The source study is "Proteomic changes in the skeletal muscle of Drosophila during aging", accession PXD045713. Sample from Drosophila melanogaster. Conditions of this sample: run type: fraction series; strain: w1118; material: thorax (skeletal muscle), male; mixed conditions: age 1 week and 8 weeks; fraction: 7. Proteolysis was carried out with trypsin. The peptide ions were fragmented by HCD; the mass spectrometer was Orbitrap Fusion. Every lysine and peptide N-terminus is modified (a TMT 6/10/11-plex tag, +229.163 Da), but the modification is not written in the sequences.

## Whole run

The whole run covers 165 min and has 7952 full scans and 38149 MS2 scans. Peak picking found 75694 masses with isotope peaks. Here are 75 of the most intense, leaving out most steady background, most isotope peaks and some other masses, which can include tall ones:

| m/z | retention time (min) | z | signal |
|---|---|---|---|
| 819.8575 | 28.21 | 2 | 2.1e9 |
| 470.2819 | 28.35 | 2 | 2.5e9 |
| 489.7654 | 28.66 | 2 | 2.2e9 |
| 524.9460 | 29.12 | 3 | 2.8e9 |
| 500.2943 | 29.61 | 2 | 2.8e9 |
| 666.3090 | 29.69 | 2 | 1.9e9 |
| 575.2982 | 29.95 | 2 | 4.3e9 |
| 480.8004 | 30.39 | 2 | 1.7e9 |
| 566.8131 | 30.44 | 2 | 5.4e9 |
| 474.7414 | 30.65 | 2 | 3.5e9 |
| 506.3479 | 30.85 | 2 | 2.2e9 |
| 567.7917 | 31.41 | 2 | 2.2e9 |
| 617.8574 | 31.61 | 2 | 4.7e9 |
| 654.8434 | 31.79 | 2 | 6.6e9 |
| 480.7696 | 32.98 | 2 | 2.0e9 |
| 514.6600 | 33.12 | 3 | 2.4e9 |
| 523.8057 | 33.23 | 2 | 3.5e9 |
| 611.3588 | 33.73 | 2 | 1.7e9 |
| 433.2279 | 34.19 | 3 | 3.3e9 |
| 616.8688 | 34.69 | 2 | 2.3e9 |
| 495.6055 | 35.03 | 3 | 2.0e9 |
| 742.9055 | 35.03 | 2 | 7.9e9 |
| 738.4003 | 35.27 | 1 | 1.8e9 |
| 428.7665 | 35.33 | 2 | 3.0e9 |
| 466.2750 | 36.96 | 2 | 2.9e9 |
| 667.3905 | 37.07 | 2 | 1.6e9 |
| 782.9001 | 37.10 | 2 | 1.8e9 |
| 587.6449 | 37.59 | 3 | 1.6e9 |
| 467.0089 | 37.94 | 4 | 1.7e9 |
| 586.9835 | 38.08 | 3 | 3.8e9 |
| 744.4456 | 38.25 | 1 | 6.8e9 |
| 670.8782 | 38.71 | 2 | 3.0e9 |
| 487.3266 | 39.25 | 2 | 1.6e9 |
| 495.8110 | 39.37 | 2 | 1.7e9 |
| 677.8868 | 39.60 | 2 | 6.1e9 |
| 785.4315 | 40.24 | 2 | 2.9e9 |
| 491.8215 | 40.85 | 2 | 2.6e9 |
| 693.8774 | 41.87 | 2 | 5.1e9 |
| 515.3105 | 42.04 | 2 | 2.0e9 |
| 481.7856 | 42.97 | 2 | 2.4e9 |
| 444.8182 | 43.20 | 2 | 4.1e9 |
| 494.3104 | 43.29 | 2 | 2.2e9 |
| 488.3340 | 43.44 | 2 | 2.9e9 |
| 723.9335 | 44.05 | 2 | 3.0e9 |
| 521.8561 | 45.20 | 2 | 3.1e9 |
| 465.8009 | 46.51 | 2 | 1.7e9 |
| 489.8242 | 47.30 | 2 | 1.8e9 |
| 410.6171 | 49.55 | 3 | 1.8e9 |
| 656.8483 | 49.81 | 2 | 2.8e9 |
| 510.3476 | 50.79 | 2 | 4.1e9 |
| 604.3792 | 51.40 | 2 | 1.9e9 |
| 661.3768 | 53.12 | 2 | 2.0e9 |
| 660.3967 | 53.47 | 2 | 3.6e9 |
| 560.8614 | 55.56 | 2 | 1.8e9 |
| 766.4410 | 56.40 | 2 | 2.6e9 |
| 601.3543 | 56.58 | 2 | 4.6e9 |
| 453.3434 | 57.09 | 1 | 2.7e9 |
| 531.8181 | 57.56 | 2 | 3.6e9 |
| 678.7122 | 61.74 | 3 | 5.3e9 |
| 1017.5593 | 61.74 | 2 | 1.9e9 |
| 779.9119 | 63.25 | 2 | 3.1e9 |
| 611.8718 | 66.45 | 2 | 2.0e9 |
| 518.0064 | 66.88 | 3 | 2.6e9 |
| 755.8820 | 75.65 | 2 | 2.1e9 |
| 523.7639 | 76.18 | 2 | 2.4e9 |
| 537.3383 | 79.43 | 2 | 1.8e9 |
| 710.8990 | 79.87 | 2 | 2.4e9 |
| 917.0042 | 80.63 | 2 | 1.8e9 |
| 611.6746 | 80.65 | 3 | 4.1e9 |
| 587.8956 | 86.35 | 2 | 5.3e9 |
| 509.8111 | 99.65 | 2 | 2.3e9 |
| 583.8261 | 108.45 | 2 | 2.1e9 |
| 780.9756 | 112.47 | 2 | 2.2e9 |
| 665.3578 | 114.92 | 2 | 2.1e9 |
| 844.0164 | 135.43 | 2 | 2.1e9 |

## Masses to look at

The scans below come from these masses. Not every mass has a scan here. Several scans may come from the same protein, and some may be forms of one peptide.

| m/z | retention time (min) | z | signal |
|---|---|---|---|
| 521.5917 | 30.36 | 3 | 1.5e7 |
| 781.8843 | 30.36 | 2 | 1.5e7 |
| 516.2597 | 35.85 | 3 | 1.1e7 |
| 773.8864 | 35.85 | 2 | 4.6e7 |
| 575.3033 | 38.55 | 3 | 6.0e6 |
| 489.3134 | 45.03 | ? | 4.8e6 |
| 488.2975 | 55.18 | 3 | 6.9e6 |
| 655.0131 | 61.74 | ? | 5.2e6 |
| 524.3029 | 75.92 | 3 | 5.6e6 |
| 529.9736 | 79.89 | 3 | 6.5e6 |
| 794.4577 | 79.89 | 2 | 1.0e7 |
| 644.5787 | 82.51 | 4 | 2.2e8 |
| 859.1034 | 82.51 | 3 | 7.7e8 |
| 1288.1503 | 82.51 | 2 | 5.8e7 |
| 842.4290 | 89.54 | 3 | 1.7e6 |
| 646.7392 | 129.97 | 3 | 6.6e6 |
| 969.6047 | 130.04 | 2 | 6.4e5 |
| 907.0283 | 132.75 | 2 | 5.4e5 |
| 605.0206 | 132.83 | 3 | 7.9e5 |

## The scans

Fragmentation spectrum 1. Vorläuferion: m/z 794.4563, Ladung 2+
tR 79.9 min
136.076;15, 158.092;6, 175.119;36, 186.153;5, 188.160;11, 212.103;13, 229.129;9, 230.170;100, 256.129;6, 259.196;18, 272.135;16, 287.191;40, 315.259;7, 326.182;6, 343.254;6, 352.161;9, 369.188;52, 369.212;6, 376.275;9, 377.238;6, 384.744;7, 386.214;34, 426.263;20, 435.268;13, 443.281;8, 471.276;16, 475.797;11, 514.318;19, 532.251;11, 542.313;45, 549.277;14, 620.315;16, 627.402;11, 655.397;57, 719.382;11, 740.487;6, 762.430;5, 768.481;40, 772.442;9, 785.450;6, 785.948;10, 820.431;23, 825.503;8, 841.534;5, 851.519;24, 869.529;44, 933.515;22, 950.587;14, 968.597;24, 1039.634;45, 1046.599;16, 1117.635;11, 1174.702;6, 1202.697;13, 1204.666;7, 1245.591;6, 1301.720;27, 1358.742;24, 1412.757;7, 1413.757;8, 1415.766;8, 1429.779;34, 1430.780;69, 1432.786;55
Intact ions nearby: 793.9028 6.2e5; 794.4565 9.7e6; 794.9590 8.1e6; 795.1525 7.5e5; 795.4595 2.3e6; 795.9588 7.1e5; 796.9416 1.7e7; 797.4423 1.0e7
Proposed sequence: GPSALLTVAYPNR, probability 99%
Marked peaks:
136.076;15 = immonium Y, 158.092;6 = y1-NH3+, 175.119;36 = y1+, 186.153;5 = none, 188.160;11 = none, 212.103;13 = internal PN, 229.129;9 = none, 230.170;100 = tag ion, 256.129;6 = internal PSA, 259.196;18 = a1+, 272.135;16 = y2-NH3+, 287.191;40 = b1+, 315.259;7 = none, 326.182;6 = none, 343.254;6 = none, 352.161;9 = none, 369.188;52 = y3-NH3+, 369.212;6 = internal PSAL, 376.275;9 = none, 377.238;6 = none, 384.744;7 = none, 386.214;34 = y3+, 426.263;20 = none, 435.268;13 = none, 443.281;8 = a3+, 471.276;16 = b3+, 475.797;11 = none, 514.318;19 = a4+, 532.251;11 = y4-NH3+, 542.313;45 = b4+, 549.277;14 = y4+, 620.315;16 = y5+, 627.402;11 = a5+, 655.397;57 = b5+, 719.382;11 = y6+, 740.487;6 = a6+, 762.430;5 = none, 768.481;40 = b6+, 772.442;9 = none, 785.450;6 = precursor-H2O++, 785.948;10 = precursor-NH3++, 820.431;23 = y7+, 825.503;8 = none, 841.534;5 = a7+, 851.519;24 = b7-H2O+, 869.529;44 = b7+, 933.515;22 = y8+, 950.587;14 = b8-H2O+, 968.597;24 = b8+, 1039.634;45 = b9+, 1046.599;16 = y9+, 1117.635;11 = y10+, 1174.702;6 = a10+, 1202.697;13 = b10+, 1204.666;7 = y11+, 1245.591;6 = none, 1301.720;27 = y12+, 1358.742;24 = none, 1412.757;7 = none, 1413.757;8 = none, 1415.766;8 = none, 1429.779;34 = none, 1430.780;69 = none, 1432.786;55 = none

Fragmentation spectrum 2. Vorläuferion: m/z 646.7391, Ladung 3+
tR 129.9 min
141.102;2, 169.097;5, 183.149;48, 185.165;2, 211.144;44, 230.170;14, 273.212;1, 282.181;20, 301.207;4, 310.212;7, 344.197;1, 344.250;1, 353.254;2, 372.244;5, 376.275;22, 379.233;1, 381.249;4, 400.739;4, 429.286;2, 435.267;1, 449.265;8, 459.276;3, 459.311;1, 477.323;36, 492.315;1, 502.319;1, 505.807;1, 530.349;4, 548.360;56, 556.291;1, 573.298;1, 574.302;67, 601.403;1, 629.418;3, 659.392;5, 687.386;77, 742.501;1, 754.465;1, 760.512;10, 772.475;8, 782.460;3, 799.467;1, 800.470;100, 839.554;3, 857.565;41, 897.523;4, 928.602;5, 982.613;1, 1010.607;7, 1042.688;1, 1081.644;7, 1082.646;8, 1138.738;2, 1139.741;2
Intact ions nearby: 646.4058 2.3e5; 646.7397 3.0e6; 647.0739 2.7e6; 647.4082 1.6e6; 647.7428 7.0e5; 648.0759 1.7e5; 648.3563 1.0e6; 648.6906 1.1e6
Proposed sequence: AASDLLPIAPLVATK, probability 99%
Marked peaks:
141.102;2 = internal AP-CO, 169.097;5 = internal AP, 183.149;48 = internal LP-CO, 185.165;2 = none, 211.144;44 = internal LP, 230.170;14 = tag ion, 273.212;1 = a1+, 282.181;20 = internal PIA, 301.207;4 = b1+, 310.212;7 = internal PLV, 344.197;1 = none, 344.250;1 = a2+, 353.254;2 = none, 372.244;5 = b2+, 376.275;22 = y1+, 379.233;1 = internal PIAP, 381.249;4 = internal APLV, 400.739;4 = none, 429.286;2 = y6++, 435.267;1 = none, 449.265;8 = none, 459.276;3 = b3+, 459.311;1 = y2-H2O+, 477.323;36 = y2+, 492.315;1 = internal PIAPL, 502.319;1 = none, 505.807;1 = none, 530.349;4 = y3-H2O+, 548.360;56 = y3+, 556.291;1 = b4-H2O+, 573.298;1 = none, 574.302;67 = b4+, 601.403;1 = none, 629.418;3 = y4-H2O+, 659.392;5 = a5+, 687.386;77 = b5+, 742.501;1 = y5-H2O+, 754.465;1 = none, 760.512;10 = y5+, 772.475;8 = a6+, 782.460;3 = b6-H2O+, 799.467;1 = none, 800.470;100 = b6+, 839.554;3 = y6-H2O+, 857.565;41 = y6+, 897.523;4 = b7+, 928.602;5 = y7+, 982.613;1 = a8+, 1010.607;7 = b8+, 1042.688;1 = none, 1081.644;7 = b9+, 1082.646;8 = b9+ iso1, 1138.738;2 = y9+, 1139.741;2 = y9+ iso1

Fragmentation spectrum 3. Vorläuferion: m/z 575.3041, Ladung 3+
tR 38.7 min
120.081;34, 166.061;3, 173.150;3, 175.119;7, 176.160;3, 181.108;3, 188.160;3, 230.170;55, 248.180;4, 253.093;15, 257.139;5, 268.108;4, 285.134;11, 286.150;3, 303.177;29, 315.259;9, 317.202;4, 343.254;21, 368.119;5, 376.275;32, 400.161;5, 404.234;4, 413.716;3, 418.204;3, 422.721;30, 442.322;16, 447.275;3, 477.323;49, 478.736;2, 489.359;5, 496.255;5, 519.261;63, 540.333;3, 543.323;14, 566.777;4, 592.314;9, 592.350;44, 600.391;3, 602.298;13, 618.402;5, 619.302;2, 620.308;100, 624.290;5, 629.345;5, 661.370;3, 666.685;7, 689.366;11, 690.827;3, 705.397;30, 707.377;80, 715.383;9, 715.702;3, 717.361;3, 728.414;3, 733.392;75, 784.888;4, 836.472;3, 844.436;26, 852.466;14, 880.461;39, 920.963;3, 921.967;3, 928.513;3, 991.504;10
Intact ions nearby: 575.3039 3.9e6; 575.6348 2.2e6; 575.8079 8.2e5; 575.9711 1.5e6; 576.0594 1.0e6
Proposed sequence: SSDTIFHDDTK, probability 99%
Marked peaks:
120.081;34 = immonium F, 166.061;3 = none, 173.150;3 = none, 175.119;7 = none, 176.160;3 = none, 181.108;3 = none, 188.160;3 = none, 230.170;55 = tag ion, 248.180;4 = none, 253.093;15 = internal HD, 257.139;5 = internal FH-CO, 268.108;4 = none, 285.134;11 = internal FH, 286.150;3 = none, 303.177;29 = none, 315.259;9 = none, 317.202;4 = b1+, 343.254;21 = none, 368.119;5 = internal HDD, 376.275;32 = y1+, 400.161;5 = internal FHD, 404.234;4 = b2+, 413.716;3 = y5-H2O++, 418.204;3 = none, 422.721;30 = y5++, 442.322;16 = none, 447.275;3 = none, 477.323;49 = y2+, 478.736;2 = none, 489.359;5 = none, 496.255;5 = y6++, 519.261;63 = b3+, 540.333;3 = none, 543.323;14 = none, 566.777;4 = b8++, 592.314;9 = a4+, 592.350;44 = y3+, 600.391;3 = none, 602.298;13 = b4-H2O+, 618.402;5 = none, 619.302;2 = none, 620.308;100 = b4+, 624.290;5 = b9++, 629.345;5 = none, 661.370;3 = none, 666.685;7 = none, 689.366;11 = y4-H2O+, 690.827;3 = none, 705.397;30 = a5+, 707.377;80 = y4+, 715.383;9 = b5-H2O+, 715.702;3 = none, 717.361;3 = none, 728.414;3 = none, 733.392;75 = b5+, 784.888;4 = none, 836.472;3 = none, 844.436;26 = y5+, 852.466;14 = a6+, 880.461;39 = b6+, 920.963;3 = none, 921.967;3 = none, 928.513;3 = none, 991.504;10 = y6+

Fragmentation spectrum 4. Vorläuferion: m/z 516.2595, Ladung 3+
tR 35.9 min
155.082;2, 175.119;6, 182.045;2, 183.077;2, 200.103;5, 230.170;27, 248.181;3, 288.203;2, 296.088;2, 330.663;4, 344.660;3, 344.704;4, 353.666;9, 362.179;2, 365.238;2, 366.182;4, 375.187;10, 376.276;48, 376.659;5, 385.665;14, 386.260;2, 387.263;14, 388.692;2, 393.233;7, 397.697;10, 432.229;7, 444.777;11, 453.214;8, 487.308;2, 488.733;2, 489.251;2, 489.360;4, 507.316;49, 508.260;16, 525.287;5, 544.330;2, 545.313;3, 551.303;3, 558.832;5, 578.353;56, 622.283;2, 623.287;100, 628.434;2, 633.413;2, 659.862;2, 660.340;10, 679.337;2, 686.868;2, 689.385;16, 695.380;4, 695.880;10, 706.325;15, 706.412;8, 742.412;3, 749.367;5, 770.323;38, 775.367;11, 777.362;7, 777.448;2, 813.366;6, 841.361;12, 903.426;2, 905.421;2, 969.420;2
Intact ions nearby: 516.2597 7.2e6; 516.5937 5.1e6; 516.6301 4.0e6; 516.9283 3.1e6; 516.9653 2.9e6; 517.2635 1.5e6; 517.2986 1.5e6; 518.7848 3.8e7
Proposed sequence: YDDM(ox)AQAMK, probability 99%
Marked peaks:
155.082;2 = none, 175.119;6 = none, 182.045;2 = none, 183.077;2 = none, 200.103;5 = internal AQ, 230.170;27 = tag ion, 248.181;3 = none, 288.203;2 = none, 296.088;2 = none, 330.663;4 = none, 344.660;3 = none, 344.704;4 = none, 353.666;9 = none, 362.179;2 = none, 365.238;2 = a1+, 366.182;4 = none, 375.187;10 = none, 376.276;48 = y1+, 376.659;5 = none, 385.665;14 = none, 386.260;2 = none, 387.263;14 = none, 388.692;2 = none, 393.233;7 = b1+, 397.697;10 = none, 432.229;7 = none, 444.777;11 = none, 453.214;8 = none, 487.308;2 = none, 488.733;2 = none, 489.251;2 = none, 489.360;4 = none, 507.316;49 = y2+, 508.260;16 = b2+, 525.287;5 = none, 544.330;2 = none, 545.313;3 = none, 551.303;3 = none, 558.832;5 = none, 578.353;56 = y3+, 622.283;2 = none, 623.287;100 = b3+, 628.434;2 = none, 633.413;2 = none, 659.862;2 = none, 660.340;10 = none, 679.337;2 = none, 686.868;2 = none, 689.385;16 = y4-NH3+, 695.380;4 = none, 695.880;10 = none, 706.325;15 = b4-CH4SO+, 706.412;8 = y4+, 742.412;3 = none, 749.367;5 = none, 770.323;38 = b4+, 775.367;11 = none, 777.362;7 = b5-CH4SO+, 777.448;2 = y5+, 813.366;6 = a5+, 841.361;12 = b5+, 903.426;2 = none, 905.421;2 = b6-CH4SO+, 969.420;2 = b6+

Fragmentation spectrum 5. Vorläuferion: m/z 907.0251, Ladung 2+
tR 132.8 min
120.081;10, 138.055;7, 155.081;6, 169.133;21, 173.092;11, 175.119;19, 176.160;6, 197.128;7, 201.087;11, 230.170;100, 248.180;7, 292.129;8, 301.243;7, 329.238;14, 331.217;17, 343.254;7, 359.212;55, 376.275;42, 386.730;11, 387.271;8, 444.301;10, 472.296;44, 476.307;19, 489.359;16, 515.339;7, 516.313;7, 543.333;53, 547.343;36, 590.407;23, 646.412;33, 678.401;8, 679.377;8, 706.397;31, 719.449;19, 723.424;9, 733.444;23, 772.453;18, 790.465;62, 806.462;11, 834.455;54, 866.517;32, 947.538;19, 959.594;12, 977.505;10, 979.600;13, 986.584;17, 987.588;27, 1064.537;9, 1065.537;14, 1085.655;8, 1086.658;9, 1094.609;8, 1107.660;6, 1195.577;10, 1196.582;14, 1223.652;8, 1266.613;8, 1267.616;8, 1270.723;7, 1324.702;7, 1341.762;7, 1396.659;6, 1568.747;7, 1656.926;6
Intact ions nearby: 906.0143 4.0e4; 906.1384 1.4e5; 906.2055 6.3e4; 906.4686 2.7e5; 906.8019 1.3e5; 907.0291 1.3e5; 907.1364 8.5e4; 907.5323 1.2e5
Proposed sequence: ELAYQIFETLK, probability 99%
Marked peaks:
120.081;10 = immonium F, 138.055;7 = none, 155.081;6 = none, 169.133;21 = none, 173.092;11 = none, 175.119;19 = none, 176.160;6 = none, 197.128;7 = none, 201.087;11 = none, 230.170;100 = tag ion, 248.180;7 = none, 292.129;8 = internal YQ, 301.243;7 = none, 329.238;14 = none, 331.217;17 = a1+, 343.254;7 = none, 359.212;55 = b1+, 376.275;42 = y1+, 386.730;11 = none, 387.271;8 = none, 444.301;10 = a2+, 472.296;44 = b2+, 476.307;19 = none, 489.359;16 = y2+, 515.339;7 = a3+, 516.313;7 = none, 543.333;53 = b3+, 547.343;36 = none, 590.407;23 = y3+, 646.412;33 = none, 678.401;8 = a4+, 679.377;8 = none, 706.397;31 = b4+, 719.449;19 = y4+, 723.424;9 = none, 733.444;23 = none, 772.453;18 = none, 790.465;62 = none, 806.462;11 = a5+, 834.455;54 = b5+, 866.517;32 = y5+, 947.538;19 = b6+, 959.594;12 = none, 977.505;10 = none, 979.600;13 = y6+, 986.584;17 = none, 987.588;27 = none, 1064.537;9 = none, 1065.537;14 = none, 1085.655;8 = none, 1086.658;9 = none, 1094.609;8 = b7+, 1107.660;6 = y7+, 1195.577;10 = none, 1196.582;14 = none, 1223.652;8 = b8+, 1266.613;8 = none, 1267.616;8 = none, 1270.723;7 = y8+, 1324.702;7 = b9+, 1341.762;7 = y9+, 1396.659;6 = none, 1568.747;7 = none, 1656.926;6 = none
Looks chimeric with: VFAVSGPVVTAEAM(ox)SGSAMYELVR (3+, m/z 906.14): y1+ 175.119, y3+ 387.271, b2+ 476.307, y4+ 516.313, b3+ 547.343, b4+ 646.412, y5+ 679.377, b5+ 733.444, b6+ 790.465, b8+ 986.584, b9+ 1085.655

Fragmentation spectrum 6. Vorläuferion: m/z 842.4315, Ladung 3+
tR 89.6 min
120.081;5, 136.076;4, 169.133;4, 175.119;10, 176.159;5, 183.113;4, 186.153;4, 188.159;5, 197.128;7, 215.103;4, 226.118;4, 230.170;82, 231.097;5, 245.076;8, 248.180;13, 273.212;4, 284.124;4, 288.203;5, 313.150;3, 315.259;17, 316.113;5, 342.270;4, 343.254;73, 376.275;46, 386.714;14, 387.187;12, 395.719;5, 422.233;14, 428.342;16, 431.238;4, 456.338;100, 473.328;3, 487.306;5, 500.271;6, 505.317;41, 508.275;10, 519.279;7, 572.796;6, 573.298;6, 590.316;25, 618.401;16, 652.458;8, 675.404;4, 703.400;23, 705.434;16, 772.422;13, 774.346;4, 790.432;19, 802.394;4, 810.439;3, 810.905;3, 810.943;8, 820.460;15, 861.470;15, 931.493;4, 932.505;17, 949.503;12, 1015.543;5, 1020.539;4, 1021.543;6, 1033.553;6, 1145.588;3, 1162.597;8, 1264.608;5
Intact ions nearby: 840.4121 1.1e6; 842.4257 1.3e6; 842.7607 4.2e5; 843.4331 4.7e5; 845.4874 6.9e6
Proposed sequence: MGTAISAATEVDEAEDSIEK, probability 99%
Marked peaks:
120.081;5 = none, 136.076;4 = none, 169.133;4 = none, 175.119;10 = none, 176.159;5 = none, 183.113;4 = none, 186.153;4 = none, 188.159;5 = none, 197.128;7 = none, 215.103;4 = none, 226.118;4 = none, 230.170;82 = tag ion, 231.097;5 = none, 245.076;8 = none, 248.180;13 = none, 273.212;4 = none, 284.124;4 = none, 288.203;5 = none, 313.150;3 = none, 315.259;17 = none, 316.113;5 = internal DEA, 342.270;4 = none, 343.254;73 = none, 376.275;46 = y1+, 386.714;14 = none, 387.187;12 = none, 395.719;5 = none, 422.233;14 = none, 428.342;16 = none, 431.238;4 = none, 456.338;100 = none, 473.328;3 = none, 487.306;5 = y2-H2O+, 500.271;6 = none, 505.317;41 = y2+, 508.275;10 = none, 519.279;7 = b3+, 572.796;6 = none, 573.298;6 = none, 590.316;25 = b4+, 618.401;16 = y3+, 652.458;8 = none, 675.404;4 = a5+, 703.400;23 = b5+, 705.434;16 = y4+, 772.422;13 = b6-H2O+, 774.346;4 = none, 790.432;19 = b6+, 802.394;4 = none, 810.439;3 = none, 810.905;3 = none, 810.943;8 = none, 820.460;15 = y5+, 861.470;15 = b7+, 931.493;4 = y6-H2O+, 932.505;17 = b8+, 949.503;12 = y6+, 1015.543;5 = b9-H2O+, 1020.539;4 = y7+, 1021.543;6 = none, 1033.553;6 = b9+, 1145.588;3 = none, 1162.597;8 = b10+, 1264.608;5 = y9+

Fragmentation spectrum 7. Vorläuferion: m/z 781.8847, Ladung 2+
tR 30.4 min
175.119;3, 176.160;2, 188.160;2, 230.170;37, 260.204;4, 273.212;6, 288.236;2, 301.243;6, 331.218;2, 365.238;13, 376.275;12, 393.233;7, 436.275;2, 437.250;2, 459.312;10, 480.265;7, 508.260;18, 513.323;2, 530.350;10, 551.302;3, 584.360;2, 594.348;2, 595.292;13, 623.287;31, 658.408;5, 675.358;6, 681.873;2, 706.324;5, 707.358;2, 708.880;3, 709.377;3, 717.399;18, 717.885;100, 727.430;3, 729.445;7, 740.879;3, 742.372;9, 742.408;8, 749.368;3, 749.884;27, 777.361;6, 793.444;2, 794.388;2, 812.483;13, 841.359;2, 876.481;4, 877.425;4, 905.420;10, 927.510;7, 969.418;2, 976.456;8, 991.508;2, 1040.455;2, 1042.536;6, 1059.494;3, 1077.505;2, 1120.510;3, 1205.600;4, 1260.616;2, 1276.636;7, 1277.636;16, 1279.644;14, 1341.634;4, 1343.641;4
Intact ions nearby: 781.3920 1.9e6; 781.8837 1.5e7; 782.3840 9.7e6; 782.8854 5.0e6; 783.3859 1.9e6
Relative to scan 4, this peptide measures about 16.00 Da heavier. The peaks in common include that scan's b1+, b2+, b3+, b5+, b6+ and y1+. Shifted by that mass: that scan's y3+ to 594.348, y5+ to 793.444.
Proposed sequence: YDDM(ox)AQAM(ox)K, probability 99%
Marked peaks:
175.119;3 = none, 176.160;2 = none, 188.160;2 = none, 230.170;37 = tag ion, 260.204;4 = none, 273.212;6 = none, 288.236;2 = none, 301.243;6 = none, 331.218;2 = none, 365.238;13 = a1+, 376.275;12 = y1+, 393.233;7 = b1+, 436.275;2 = none, 437.250;2 = none, 459.312;10 = y2-CH4SO+, 480.265;7 = a2+, 508.260;18 = b2+, 513.323;2 = none, 530.350;10 = y3-CH4SO+, 551.302;3 = none, 584.360;2 = none, 594.348;2 = y3+, 595.292;13 = a3+, 623.287;31 = b3+, 658.408;5 = y4-CH4SO+, 675.358;6 = none, 681.873;2 = none, 706.324;5 = b4-CH4SO+, 707.358;2 = none, 708.880;3 = none, 709.377;3 = none, 717.399;18 = none, 717.885;100 = none, 727.430;3 = none, 729.445;7 = y5-CH4SO+, 740.879;3 = none, 742.372;9 = none, 742.408;8 = none, 749.368;3 = none, 749.884;27 = precursor-CH4SO++, 777.361;6 = b5-CH4SO+, 793.444;2 = y5+, 794.388;2 = none, 812.483;13 = none, 841.359;2 = b5+, 876.481;4 = y6-CH4SO+, 877.425;4 = none, 905.420;10 = b6-CH4SO+, 927.510;7 = none, 969.418;2 = b6+, 976.456;8 = b7-CH4SO+, 991.508;2 = y7-CH4SO+, 1040.455;2 = b7+, 1042.536;6 = none, 1059.494;3 = none, 1077.505;2 = none, 1120.510;3 = none, 1205.600;4 = none, 1260.616;2 = none, 1276.636;7 = none, 1277.636;16 = none, 1279.644;14 = none, 1341.634;4 = none, 1343.641;4 = none

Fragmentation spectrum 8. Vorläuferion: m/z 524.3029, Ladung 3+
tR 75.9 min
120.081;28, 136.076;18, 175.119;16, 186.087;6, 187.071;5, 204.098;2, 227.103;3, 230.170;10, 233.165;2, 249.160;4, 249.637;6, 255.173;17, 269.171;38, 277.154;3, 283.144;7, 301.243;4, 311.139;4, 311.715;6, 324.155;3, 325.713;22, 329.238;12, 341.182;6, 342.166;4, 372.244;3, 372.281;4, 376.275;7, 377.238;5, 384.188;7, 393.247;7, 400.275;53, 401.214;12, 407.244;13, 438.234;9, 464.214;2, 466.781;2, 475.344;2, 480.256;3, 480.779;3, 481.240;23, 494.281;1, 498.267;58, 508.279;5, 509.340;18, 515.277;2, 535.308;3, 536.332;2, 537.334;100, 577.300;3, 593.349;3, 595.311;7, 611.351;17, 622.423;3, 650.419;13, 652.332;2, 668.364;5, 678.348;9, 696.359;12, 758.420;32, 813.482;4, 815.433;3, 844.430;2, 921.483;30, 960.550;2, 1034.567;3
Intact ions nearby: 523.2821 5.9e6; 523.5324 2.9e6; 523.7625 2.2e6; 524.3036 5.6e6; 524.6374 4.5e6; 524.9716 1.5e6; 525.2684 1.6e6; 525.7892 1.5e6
Proposed sequence: VAHIYFLPPER, probability 99%
Marked peaks:
120.081;28 = immonium F, 136.076;18 = immonium Y, 175.119;16 = y1+, 186.087;6 = none, 187.071;5 = none, 204.098;2 = none, 227.103;3 = internal PE, 230.170;10 = tag ion, 233.165;2 = none, 249.160;4 = internal IY-CO, 249.637;6 = y4++, 255.173;17 = none, 269.171;38 = b3++, 277.154;3 = internal IY, 283.144;7 = internal YF-CO, 301.243;4 = a1+, 311.139;4 = internal YF, 311.715;6 = none, 324.155;3 = internal PPE, 325.713;22 = b4++, 329.238;12 = b1+, 341.182;6 = none, 342.166;4 = none, 372.244;3 = none, 372.281;4 = a2+, 376.275;7 = none, 377.238;5 = none, 384.188;7 = y3-NH3+, 393.247;7 = none, 400.275;53 = b2+, 401.214;12 = y3+, 407.244;13 = b5++, 438.234;9 = none, 464.214;2 = none, 466.781;2 = none, 475.344;2 = none, 480.256;3 = y4-H2O+, 480.779;3 = b6++, 481.240;23 = y4-NH3+, 494.281;1 = none, 498.267;58 = y4+, 508.279;5 = none, 509.340;18 = a3+, 515.277;2 = none, 535.308;3 = none, 536.332;2 = none, 537.334;100 = b3+, 577.300;3 = none, 593.349;3 = none, 595.311;7 = none, 611.351;17 = y5+, 622.423;3 = a4+, 650.419;13 = b4+, 652.332;2 = none, 668.364;5 = none, 678.348;9 = none, 696.359;12 = none, 758.420;32 = y6+, 813.482;4 = b5+, 815.433;3 = none, 844.430;2 = none, 921.483;30 = y7+, 960.550;2 = b6+, 1034.567;3 = y8+

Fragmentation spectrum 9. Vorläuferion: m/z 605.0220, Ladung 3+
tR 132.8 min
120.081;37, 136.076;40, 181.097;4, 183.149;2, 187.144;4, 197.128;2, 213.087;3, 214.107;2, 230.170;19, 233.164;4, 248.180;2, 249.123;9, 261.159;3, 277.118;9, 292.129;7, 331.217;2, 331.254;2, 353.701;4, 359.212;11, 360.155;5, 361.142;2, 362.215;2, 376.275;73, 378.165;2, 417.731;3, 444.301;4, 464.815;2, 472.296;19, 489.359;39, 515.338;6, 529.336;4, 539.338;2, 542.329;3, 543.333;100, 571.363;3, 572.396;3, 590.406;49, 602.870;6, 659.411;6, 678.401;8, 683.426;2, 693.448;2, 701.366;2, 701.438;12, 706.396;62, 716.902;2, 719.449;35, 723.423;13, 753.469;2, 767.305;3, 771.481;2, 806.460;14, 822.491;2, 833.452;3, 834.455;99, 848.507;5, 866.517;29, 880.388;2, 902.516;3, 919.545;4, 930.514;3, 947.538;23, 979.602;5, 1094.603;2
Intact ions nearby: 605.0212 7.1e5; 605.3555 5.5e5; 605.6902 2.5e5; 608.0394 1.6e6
The same neutral mass as scan 5, in a different charge state and at about the same time. Shared peaks include scan 5's b6+, b7+, y1+, y2+, y3+, y4+, y5+ and y6+.
Proposed sequence: ELAYQIFETLK, probability 99%
Marked peaks:
120.081;37 = immonium F, 136.076;40 = immonium Y, 181.097;4 = none, 183.149;2 = none, 187.144;4 = none, 197.128;2 = none, 213.087;3 = none, 214.107;2 = none, 230.170;19 = tag ion, 233.164;4 = internal IF-CO, 248.180;2 = none, 249.123;9 = internal FE-CO, 261.159;3 = internal IF, 277.118;9 = internal FE, 292.129;7 = internal YQ, 331.217;2 = a1+, 331.254;2 = none, 353.701;4 = none, 359.212;11 = b1+, 360.155;5 = internal FET-H2O, 361.142;2 = none, 362.215;2 = none, 376.275;73 = y1+, 378.165;2 = internal FET, 417.731;3 = none, 444.301;4 = a2+, 464.815;2 = none, 472.296;19 = b2+, 489.359;39 = y2+, 515.338;6 = a3+, 529.336;4 = none, 539.338;2 = none, 542.329;3 = none, 543.333;100 = b3+, 571.363;3 = none, 572.396;3 = y3-H2O+, 590.406;49 = y3+, 602.870;6 = none, 659.411;6 = none, 678.401;8 = a4+, 683.426;2 = none, 693.448;2 = none, 701.366;2 = none, 701.438;12 = y4-H2O+, 706.396;62 = b4+, 716.902;2 = none, 719.449;35 = y4+, 723.423;13 = none, 753.469;2 = none, 767.305;3 = none, 771.481;2 = none, 806.460;14 = a5+, 822.491;2 = none, 833.452;3 = none, 834.455;99 = b5+, 848.507;5 = y5-H2O+, 866.517;29 = y5+, 880.388;2 = none, 902.516;3 = none, 919.545;4 = a6+, 930.514;3 = b6-NH3+, 947.538;23 = b6+, 979.602;5 = y6+, 1094.603;2 = b7+

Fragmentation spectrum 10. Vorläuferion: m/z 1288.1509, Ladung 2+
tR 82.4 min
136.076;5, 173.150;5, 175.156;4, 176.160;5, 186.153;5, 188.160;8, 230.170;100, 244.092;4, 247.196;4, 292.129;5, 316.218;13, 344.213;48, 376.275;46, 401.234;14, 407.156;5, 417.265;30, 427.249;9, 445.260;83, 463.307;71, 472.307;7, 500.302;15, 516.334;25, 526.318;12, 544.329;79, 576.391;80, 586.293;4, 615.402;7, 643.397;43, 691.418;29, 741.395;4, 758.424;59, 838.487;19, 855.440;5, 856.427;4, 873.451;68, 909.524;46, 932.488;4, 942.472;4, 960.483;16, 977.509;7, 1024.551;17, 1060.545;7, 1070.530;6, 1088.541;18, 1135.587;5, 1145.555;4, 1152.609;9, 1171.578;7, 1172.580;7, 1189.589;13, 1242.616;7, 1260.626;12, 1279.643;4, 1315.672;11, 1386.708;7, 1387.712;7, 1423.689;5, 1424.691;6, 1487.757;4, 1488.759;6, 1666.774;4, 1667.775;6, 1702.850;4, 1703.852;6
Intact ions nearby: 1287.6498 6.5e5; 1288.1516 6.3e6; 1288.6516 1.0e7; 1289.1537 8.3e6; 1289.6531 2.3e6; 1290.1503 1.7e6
Proposed sequence: NTVVDDSQTAYQDAFDISK, probability 99%
Marked peaks:
136.076;5 = immonium Y, 173.150;5 = none, 175.156;4 = none, 176.160;5 = none, 186.153;5 = none, 188.160;8 = none, 230.170;100 = tag ion, 244.092;4 = internal QD, 247.196;4 = none, 292.129;5 = internal YQ, 316.218;13 = a1+, 344.213;48 = b1+, 376.275;46 = y1+, 401.234;14 = none, 407.156;5 = internal YQD, 417.265;30 = a2+, 427.249;9 = b2-H2O+, 445.260;83 = b2+, 463.307;71 = y2+, 472.307;7 = none, 500.302;15 = none, 516.334;25 = a3+, 526.318;12 = b3-H2O+, 544.329;79 = b3+, 576.391;80 = y3+, 586.293;4 = none, 615.402;7 = a4+, 643.397;43 = b4+, 691.418;29 = y4+, 741.395;4 = b5-NH3+, 758.424;59 = b5+, 838.487;19 = y5+, 855.440;5 = b6-H2O+, 856.427;4 = b6-NH3+, 873.451;68 = b6+, 909.524;46 = y6+, 932.488;4 = a7+, 942.472;4 = b7-H2O+, 960.483;16 = b7+, 977.509;7 = none, 1024.551;17 = y7+, 1060.545;7 = a8+, 1070.530;6 = b8-H2O+, 1088.541;18 = b8+, 1135.587;5 = y8-NH3+, 1145.555;4 = none, 1152.609;9 = y8+, 1171.578;7 = b9-H2O+, 1172.580;7 = b9-H2O+ iso1, 1189.589;13 = b9+, 1242.616;7 = b10-H2O+, 1260.626;12 = b10+, 1279.643;4 = precursor-NH3++, 1315.672;11 = y9+, 1386.708;7 = y10+, 1387.712;7 = y10+ iso1, 1423.689;5 = b11+, 1424.691;6 = b11+ iso1, 1487.757;4 = y11+, 1488.759;6 = y11+ iso1, 1666.774;4 = b13+, 1667.775;6 = b13+ iso1, 1702.850;4 = y13+, 1703.852;6 = y13+ iso1

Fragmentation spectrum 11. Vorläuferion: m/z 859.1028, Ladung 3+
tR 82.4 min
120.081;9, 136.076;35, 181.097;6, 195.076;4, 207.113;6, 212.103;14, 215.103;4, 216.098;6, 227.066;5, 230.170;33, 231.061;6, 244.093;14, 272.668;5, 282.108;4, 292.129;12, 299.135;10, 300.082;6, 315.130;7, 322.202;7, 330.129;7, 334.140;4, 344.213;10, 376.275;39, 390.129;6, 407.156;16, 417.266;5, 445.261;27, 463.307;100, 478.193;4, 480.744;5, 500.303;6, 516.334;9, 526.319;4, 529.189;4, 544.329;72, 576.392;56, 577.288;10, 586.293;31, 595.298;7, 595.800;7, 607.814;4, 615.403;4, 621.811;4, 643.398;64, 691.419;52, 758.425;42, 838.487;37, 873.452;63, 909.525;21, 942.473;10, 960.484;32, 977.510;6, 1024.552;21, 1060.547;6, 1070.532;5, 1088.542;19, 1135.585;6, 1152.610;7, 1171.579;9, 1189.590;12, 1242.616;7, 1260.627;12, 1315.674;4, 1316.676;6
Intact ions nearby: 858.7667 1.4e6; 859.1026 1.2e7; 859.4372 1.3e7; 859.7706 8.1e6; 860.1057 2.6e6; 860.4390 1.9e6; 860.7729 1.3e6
The same neutral mass as scan 10, at another charge and at about the same time. The peaks in common include scan 10's y2+, y3+, y4+, y5+, y6+, y7+, y8+ and y9+.
Proposed sequence: NTVVDDSQTAYQDAFDISK, probability 99%
Marked peaks:
120.081;9 = immonium F, 136.076;35 = immonium Y, 181.097;6 = none, 195.076;4 = none, 207.113;6 = none, 212.103;14 = none, 215.103;4 = internal VD, 216.098;6 = internal SQ, 227.066;5 = none, 230.170;33 = tag ion, 231.061;6 = internal DD, 244.093;14 = internal QD, 272.668;5 = none, 282.108;4 = none, 292.129;12 = internal YQ, 299.135;10 = none, 300.082;6 = none, 315.130;7 = internal QDA, 322.202;7 = none, 330.129;7 = internal VDD, 334.140;4 = internal DAF, 344.213;10 = b1+, 376.275;39 = y1+, 390.129;6 = none, 407.156;16 = internal YQD, 417.266;5 = a2+, 445.261;27 = b2+, 463.307;100 = y2+, 478.193;4 = internal AYQD, 480.744;5 = none, 500.303;6 = none, 516.334;9 = a3+, 526.319;4 = b3-H2O+, 529.189;4 = none, 544.329;72 = b3+, 576.392;56 = y3+, 577.288;10 = none, 586.293;31 = none, 595.298;7 = none, 595.800;7 = none, 607.814;4 = none, 615.403;4 = a4+, 621.811;4 = none, 643.398;64 = b4+, 691.419;52 = y4+, 758.425;42 = b5+, 838.487;37 = y5+, 873.452;63 = b6+, 909.525;21 = y6+, 942.473;10 = b7-H2O+, 960.484;32 = b7+, 977.510;6 = none, 1024.552;21 = y7+, 1060.547;6 = a8+, 1070.532;5 = b8-H2O+, 1088.542;19 = b8+, 1135.585;6 = y8-NH3+, 1152.610;7 = y8+, 1171.579;9 = b9-H2O+, 1189.590;12 = b9+, 1242.616;7 = b10-H2O+, 1260.627;12 = b10+, 1315.674;4 = y9+, 1316.676;6 = y9+ iso1

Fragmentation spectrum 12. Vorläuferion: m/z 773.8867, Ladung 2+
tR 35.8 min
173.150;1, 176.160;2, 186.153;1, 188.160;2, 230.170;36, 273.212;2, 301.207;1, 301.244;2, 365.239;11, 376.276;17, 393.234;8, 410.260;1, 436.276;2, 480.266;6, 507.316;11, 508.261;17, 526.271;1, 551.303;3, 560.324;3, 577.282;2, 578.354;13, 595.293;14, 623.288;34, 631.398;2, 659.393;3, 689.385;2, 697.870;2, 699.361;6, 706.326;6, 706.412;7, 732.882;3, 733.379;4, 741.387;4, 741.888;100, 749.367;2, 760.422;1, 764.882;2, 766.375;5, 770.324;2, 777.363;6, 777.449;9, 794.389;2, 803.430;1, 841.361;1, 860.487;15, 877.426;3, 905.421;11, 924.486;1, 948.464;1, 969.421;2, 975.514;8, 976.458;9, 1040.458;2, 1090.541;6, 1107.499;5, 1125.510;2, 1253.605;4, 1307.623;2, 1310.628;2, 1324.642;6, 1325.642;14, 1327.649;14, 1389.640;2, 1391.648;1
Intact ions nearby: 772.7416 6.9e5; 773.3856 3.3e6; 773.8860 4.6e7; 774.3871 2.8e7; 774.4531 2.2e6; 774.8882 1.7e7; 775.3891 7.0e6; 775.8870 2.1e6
Same neutral mass as scan 4, in a different charge state and at about the same time. Recurring here: that scan's b4+, b5+, b6+, y1+, y2+, y3+, y4+ and y5+.
Proposed sequence: YDDM(ox)AQAMK, probability 99%
Marked peaks:
173.150;1 = none, 176.160;2 = none, 186.153;1 = none, 188.160;2 = none, 230.170;36 = tag ion, 273.212;2 = none, 301.207;1 = none, 301.244;2 = none, 365.239;11 = a1+, 376.276;17 = y1+, 393.234;8 = b1+, 410.260;1 = none, 436.276;2 = none, 480.266;6 = a2+, 507.316;11 = y2+, 508.261;17 = b2+, 526.271;1 = none, 551.303;3 = none, 560.324;3 = none, 577.282;2 = none, 578.354;13 = y3+, 595.293;14 = a3+, 623.288;34 = b3+, 631.398;2 = none, 659.393;3 = none, 689.385;2 = y4-NH3+, 697.870;2 = none, 699.361;6 = none, 706.326;6 = b4-CH4SO+, 706.412;7 = y4+, 732.882;3 = none, 733.379;4 = none, 741.387;4 = none, 741.888;100 = precursor-CH4SO++, 749.367;2 = none, 760.422;1 = y5-NH3+, 764.882;2 = precursor-H2O++, 766.375;5 = none, 770.324;2 = b4+, 777.363;6 = b5-CH4SO+, 777.449;9 = y5+, 794.389;2 = none, 803.430;1 = none, 841.361;1 = b5+, 860.487;15 = y6-CH4SO+, 877.426;3 = none, 905.421;11 = b6-CH4SO+, 924.486;1 = y6+, 948.464;1 = none, 969.421;2 = b6+, 975.514;8 = y7-CH4SO+, 976.458;9 = b7-CH4SO+, 1040.458;2 = b7+, 1090.541;6 = y8-CH4SO+, 1107.499;5 = b8-CH4SO+, 1125.510;2 = none, 1253.605;4 = none, 1307.623;2 = none, 1310.628;2 = none, 1324.642;6 = none, 1325.642;14 = none, 1327.649;14 = none, 1389.640;2 = none, 1391.648;1 = none

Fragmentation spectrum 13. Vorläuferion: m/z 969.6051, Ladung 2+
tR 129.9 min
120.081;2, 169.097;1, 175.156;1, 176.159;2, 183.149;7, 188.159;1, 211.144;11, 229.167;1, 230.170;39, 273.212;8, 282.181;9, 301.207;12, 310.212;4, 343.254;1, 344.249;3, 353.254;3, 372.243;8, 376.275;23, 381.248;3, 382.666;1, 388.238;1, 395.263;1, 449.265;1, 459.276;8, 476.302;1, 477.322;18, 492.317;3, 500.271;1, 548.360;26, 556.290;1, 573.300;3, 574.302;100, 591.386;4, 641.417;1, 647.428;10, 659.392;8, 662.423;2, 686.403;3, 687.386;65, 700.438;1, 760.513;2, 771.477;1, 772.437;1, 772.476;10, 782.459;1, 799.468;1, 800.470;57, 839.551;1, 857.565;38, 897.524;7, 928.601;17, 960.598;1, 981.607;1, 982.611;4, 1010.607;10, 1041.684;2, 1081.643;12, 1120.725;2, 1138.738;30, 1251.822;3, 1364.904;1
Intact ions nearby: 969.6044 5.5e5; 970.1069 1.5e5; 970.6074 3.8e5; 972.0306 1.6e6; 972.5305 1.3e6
Same neutral mass as scan 2, at another charge and at about the same time. The peaks in common include that scan's b9+, y1+, y2+, y3+, y5+, y6+, y7+ and y9+.
Proposed sequence: AASDLLPIAPLVATK, probability 99%
Marked peaks:
120.081;2 = none, 169.097;1 = internal AP, 175.156;1 = none, 176.159;2 = none, 183.149;7 = internal LP-CO, 188.159;1 = none, 211.144;11 = internal LP, 229.167;1 = none, 230.170;39 = tag ion, 273.212;8 = a1+, 282.181;9 = internal PIA, 301.207;12 = b1+, 310.212;4 = internal PLV, 343.254;1 = none, 344.249;3 = a2+, 353.254;3 = none, 372.243;8 = b2+, 376.275;23 = y1+, 381.248;3 = internal APLV, 382.666;1 = none, 388.238;1 = none, 395.263;1 = internal LPIA, 449.265;1 = none, 459.276;8 = b3+, 476.302;1 = none, 477.322;18 = y2+, 492.317;3 = internal PIAPL, 500.271;1 = none, 548.360;26 = y3+, 556.290;1 = b4-H2O+, 573.300;3 = none, 574.302;100 = b4+, 591.386;4 = internal PIAPLV, 641.417;1 = none, 647.428;10 = y4+, 659.392;8 = a5+, 662.423;2 = none, 686.403;3 = none, 687.386;65 = b5+, 700.438;1 = none, 760.513;2 = y5+, 771.477;1 = none, 772.437;1 = none, 772.476;10 = a6+, 782.459;1 = b6-H2O+, 799.468;1 = none, 800.470;57 = b6+, 839.551;1 = y6-H2O+, 857.565;38 = y6+, 897.524;7 = b7+, 928.601;17 = y7+, 960.598;1 = precursor-H2O++, 981.607;1 = none, 982.611;4 = a8+, 1010.607;10 = b8+, 1041.684;2 = y8+, 1081.643;12 = b9+, 1120.725;2 = y9-H2O+, 1138.738;30 = y9+, 1251.822;3 = y10+, 1364.904;1 = y11+

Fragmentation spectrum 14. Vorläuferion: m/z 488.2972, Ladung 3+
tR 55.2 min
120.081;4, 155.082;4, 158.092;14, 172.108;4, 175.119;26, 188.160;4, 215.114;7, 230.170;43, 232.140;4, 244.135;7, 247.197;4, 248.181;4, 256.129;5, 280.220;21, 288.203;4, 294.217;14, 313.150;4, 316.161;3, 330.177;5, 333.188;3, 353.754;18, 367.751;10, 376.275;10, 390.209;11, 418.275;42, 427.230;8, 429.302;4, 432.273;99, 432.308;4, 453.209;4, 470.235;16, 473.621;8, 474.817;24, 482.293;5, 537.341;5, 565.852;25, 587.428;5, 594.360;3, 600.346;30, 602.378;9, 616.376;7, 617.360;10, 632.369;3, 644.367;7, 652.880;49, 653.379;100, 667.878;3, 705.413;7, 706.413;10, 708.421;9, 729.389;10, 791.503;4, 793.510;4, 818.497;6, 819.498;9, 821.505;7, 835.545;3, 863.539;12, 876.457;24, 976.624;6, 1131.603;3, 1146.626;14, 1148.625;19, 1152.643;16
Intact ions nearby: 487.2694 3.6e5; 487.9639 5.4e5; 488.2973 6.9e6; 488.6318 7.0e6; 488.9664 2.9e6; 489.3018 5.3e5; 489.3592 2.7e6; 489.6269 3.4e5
Proposed sequence: KFELPGTGR, probability 99%
Marked peaks:
120.081;4 = immonium F, 155.082;4 = internal PG, 158.092;14 = y1-NH3+, 172.108;4 = none, 175.119;26 = y1+, 188.160;4 = none, 215.114;7 = y2-NH3+, 230.170;43 = tag ion, 232.140;4 = y2+, 244.135;7 = y5++, 247.197;4 = none, 248.181;4 = none, 256.129;5 = internal PGT, 280.220;21 = none, 288.203;4 = none, 294.217;14 = b1++, 313.150;4 = internal PGTG, 316.161;3 = y3-NH3+, 330.177;5 = none, 333.188;3 = y3+, 353.754;18 = none, 367.751;10 = b2++, 376.275;10 = none, 390.209;11 = y4+, 418.275;42 = none, 427.230;8 = none, 429.302;4 = none, 432.273;99 = b3++, 432.308;4 = none, 453.209;4 = none, 470.235;16 = y5-NH3+, 473.621;8 = none, 474.817;24 = none, 482.293;5 = precursor-H2O+++, 537.341;5 = b5++, 565.852;25 = b6++, 587.428;5 = b1+, 594.360;3 = none, 600.346;30 = y6+, 602.378;9 = none, 616.376;7 = b7++, 617.360;10 = none, 632.369;3 = none, 644.367;7 = none, 652.880;49 = none, 653.379;100 = none, 667.878;3 = none, 705.413;7 = none, 706.413;10 = none, 708.421;9 = none, 729.389;10 = y7+, 791.503;4 = none, 793.510;4 = none, 818.497;6 = none, 819.498;9 = none, 821.505;7 = none, 835.545;3 = a3+, 863.539;12 = b3+, 876.457;24 = y8+, 976.624;6 = b4+, 1131.603;3 = none, 1146.626;14 = none, 1148.625;19 = none, 1152.643;16 = none

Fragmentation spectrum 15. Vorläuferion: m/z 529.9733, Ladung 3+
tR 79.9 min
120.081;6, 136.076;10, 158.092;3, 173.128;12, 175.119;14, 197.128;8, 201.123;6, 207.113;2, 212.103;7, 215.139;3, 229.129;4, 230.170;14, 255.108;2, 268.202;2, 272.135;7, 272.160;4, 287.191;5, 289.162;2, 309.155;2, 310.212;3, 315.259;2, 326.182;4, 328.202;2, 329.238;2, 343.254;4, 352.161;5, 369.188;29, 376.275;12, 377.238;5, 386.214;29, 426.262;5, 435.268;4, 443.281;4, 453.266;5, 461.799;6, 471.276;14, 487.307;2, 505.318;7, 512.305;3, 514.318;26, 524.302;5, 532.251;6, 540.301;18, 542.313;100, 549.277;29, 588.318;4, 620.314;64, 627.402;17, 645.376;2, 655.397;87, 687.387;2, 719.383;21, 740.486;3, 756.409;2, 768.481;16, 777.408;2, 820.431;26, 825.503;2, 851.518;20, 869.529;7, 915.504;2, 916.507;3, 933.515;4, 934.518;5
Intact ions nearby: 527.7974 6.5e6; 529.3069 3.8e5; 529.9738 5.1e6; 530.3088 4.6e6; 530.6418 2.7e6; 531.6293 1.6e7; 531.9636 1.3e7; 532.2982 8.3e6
The same neutral mass as scan 1, in a different charge state and at about the same time. Recurring here: scan 1's b7+, y1+, y3+, y4+, y5+, y6+, y7+ and y8+.
Proposed sequence: GPSALLTVAYPNR, probability 99%
Marked peaks:
120.081;6 = none, 136.076;10 = immonium Y, 158.092;3 = y1-NH3+, 173.128;12 = internal TV-CO, 175.119;14 = y1+, 197.128;8 = internal LT-H2O, 201.123;6 = internal TV, 207.113;2 = none, 212.103;7 = internal PN, 215.139;3 = internal LT, 229.129;4 = none, 230.170;14 = tag ion, 255.108;2 = none, 268.202;2 = none, 272.135;7 = y2-NH3+, 272.160;4 = internal SAL, 287.191;5 = b1+, 289.162;2 = y2+, 309.155;2 = none, 310.212;3 = none, 315.259;2 = none, 326.182;4 = none, 328.202;2 = none, 329.238;2 = none, 343.254;4 = none, 352.161;5 = none, 369.188;29 = y3-NH3+, 376.275;12 = none, 377.238;5 = none, 386.214;29 = y3+, 426.262;5 = none, 435.268;4 = none, 443.281;4 = a3+, 453.266;5 = b3-H2O+, 461.799;6 = none, 471.276;14 = b3+, 487.307;2 = none, 505.318;7 = none, 512.305;3 = none, 514.318;26 = a4+, 524.302;5 = precursor-NH3+++, 532.251;6 = y4-NH3+, 540.301;18 = none, 542.313;100 = b4+, 549.277;29 = y4+, 588.318;4 = none, 620.314;64 = y5+, 627.402;17 = a5+, 645.376;2 = none, 655.397;87 = b5+, 687.387;2 = none, 719.383;21 = y6+, 740.486;3 = a6+, 756.409;2 = none, 768.481;16 = b6+, 777.408;2 = none, 820.431;26 = y7+, 825.503;2 = none, 851.518;20 = b7-H2O+, 869.529;7 = b7+, 915.504;2 = y8-H2O+, 916.507;3 = none, 933.515;4 = y8+, 934.518;5 = y8+ iso1

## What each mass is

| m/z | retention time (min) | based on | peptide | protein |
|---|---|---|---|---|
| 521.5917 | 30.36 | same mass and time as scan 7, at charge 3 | YDDM(ox)AQAM(ox)K | 14-3-3zeta |
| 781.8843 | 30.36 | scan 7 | YDDM(ox)AQAM(ox)K | 14-3-3zeta |
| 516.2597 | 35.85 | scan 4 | YDDM(ox)AQAMK | 14-3-3zeta |
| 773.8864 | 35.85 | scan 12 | YDDM(ox)AQAMK | 14-3-3zeta |
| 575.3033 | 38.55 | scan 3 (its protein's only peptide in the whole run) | SSDTIFHDDTK | mRpS7 (rests on one peptide) |
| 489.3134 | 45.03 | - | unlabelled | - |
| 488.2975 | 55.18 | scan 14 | KFELPGTGR | axo |
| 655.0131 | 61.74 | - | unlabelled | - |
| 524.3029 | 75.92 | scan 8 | VAHIYFLPPER | Gp210 |
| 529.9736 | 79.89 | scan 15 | GPSALLTVAYPNR | Gp210 |
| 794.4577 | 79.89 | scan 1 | GPSALLTVAYPNR | Gp210 |
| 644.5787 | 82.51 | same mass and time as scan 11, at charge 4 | NTVVDDSQTAYQDAFDISK | 14-3-3zeta |
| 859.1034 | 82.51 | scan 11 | NTVVDDSQTAYQDAFDISK | 14-3-3zeta |
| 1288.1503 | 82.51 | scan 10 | NTVVDDSQTAYQDAFDISK | 14-3-3zeta |
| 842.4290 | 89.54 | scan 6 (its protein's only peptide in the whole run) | MGTAISAATEVDEAEDSIEK | Stt3B (rests on one peptide) |
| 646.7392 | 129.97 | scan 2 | AASDLLPIAPLVATK | axo |
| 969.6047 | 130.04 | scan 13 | AASDLLPIAPLVATK | axo |
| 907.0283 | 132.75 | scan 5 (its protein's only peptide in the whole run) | ELAYQIFETLK | ATP-dependent RNA helicase (Q9VX34) (rests on one peptide) |
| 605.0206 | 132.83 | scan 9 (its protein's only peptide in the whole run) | ELAYQIFETLK | ATP-dependent RNA helicase (Q9VX34) (rests on one peptide) |

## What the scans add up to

- Scans 1, 8 and 15: 2 peptides of Nuclear pore membrane glycoprotein 210 (Gp210, A1Z6H7). These scans cover residues 313-325 and 510-520 of its 1876 residues.
- Scans 2, 13 and 14: 2 peptides of Axotactin (axo, M9PE65). These scans cover residues 416-430 and 1581-1589 of its 2179 residues.
- Scans 4, 7, 10, 11 and 12: 2 peptides of 14-3-3 protein zeta (14-3-3zeta, P29310). These scans cover residues 22-30 and 142-160 of its 248 residues.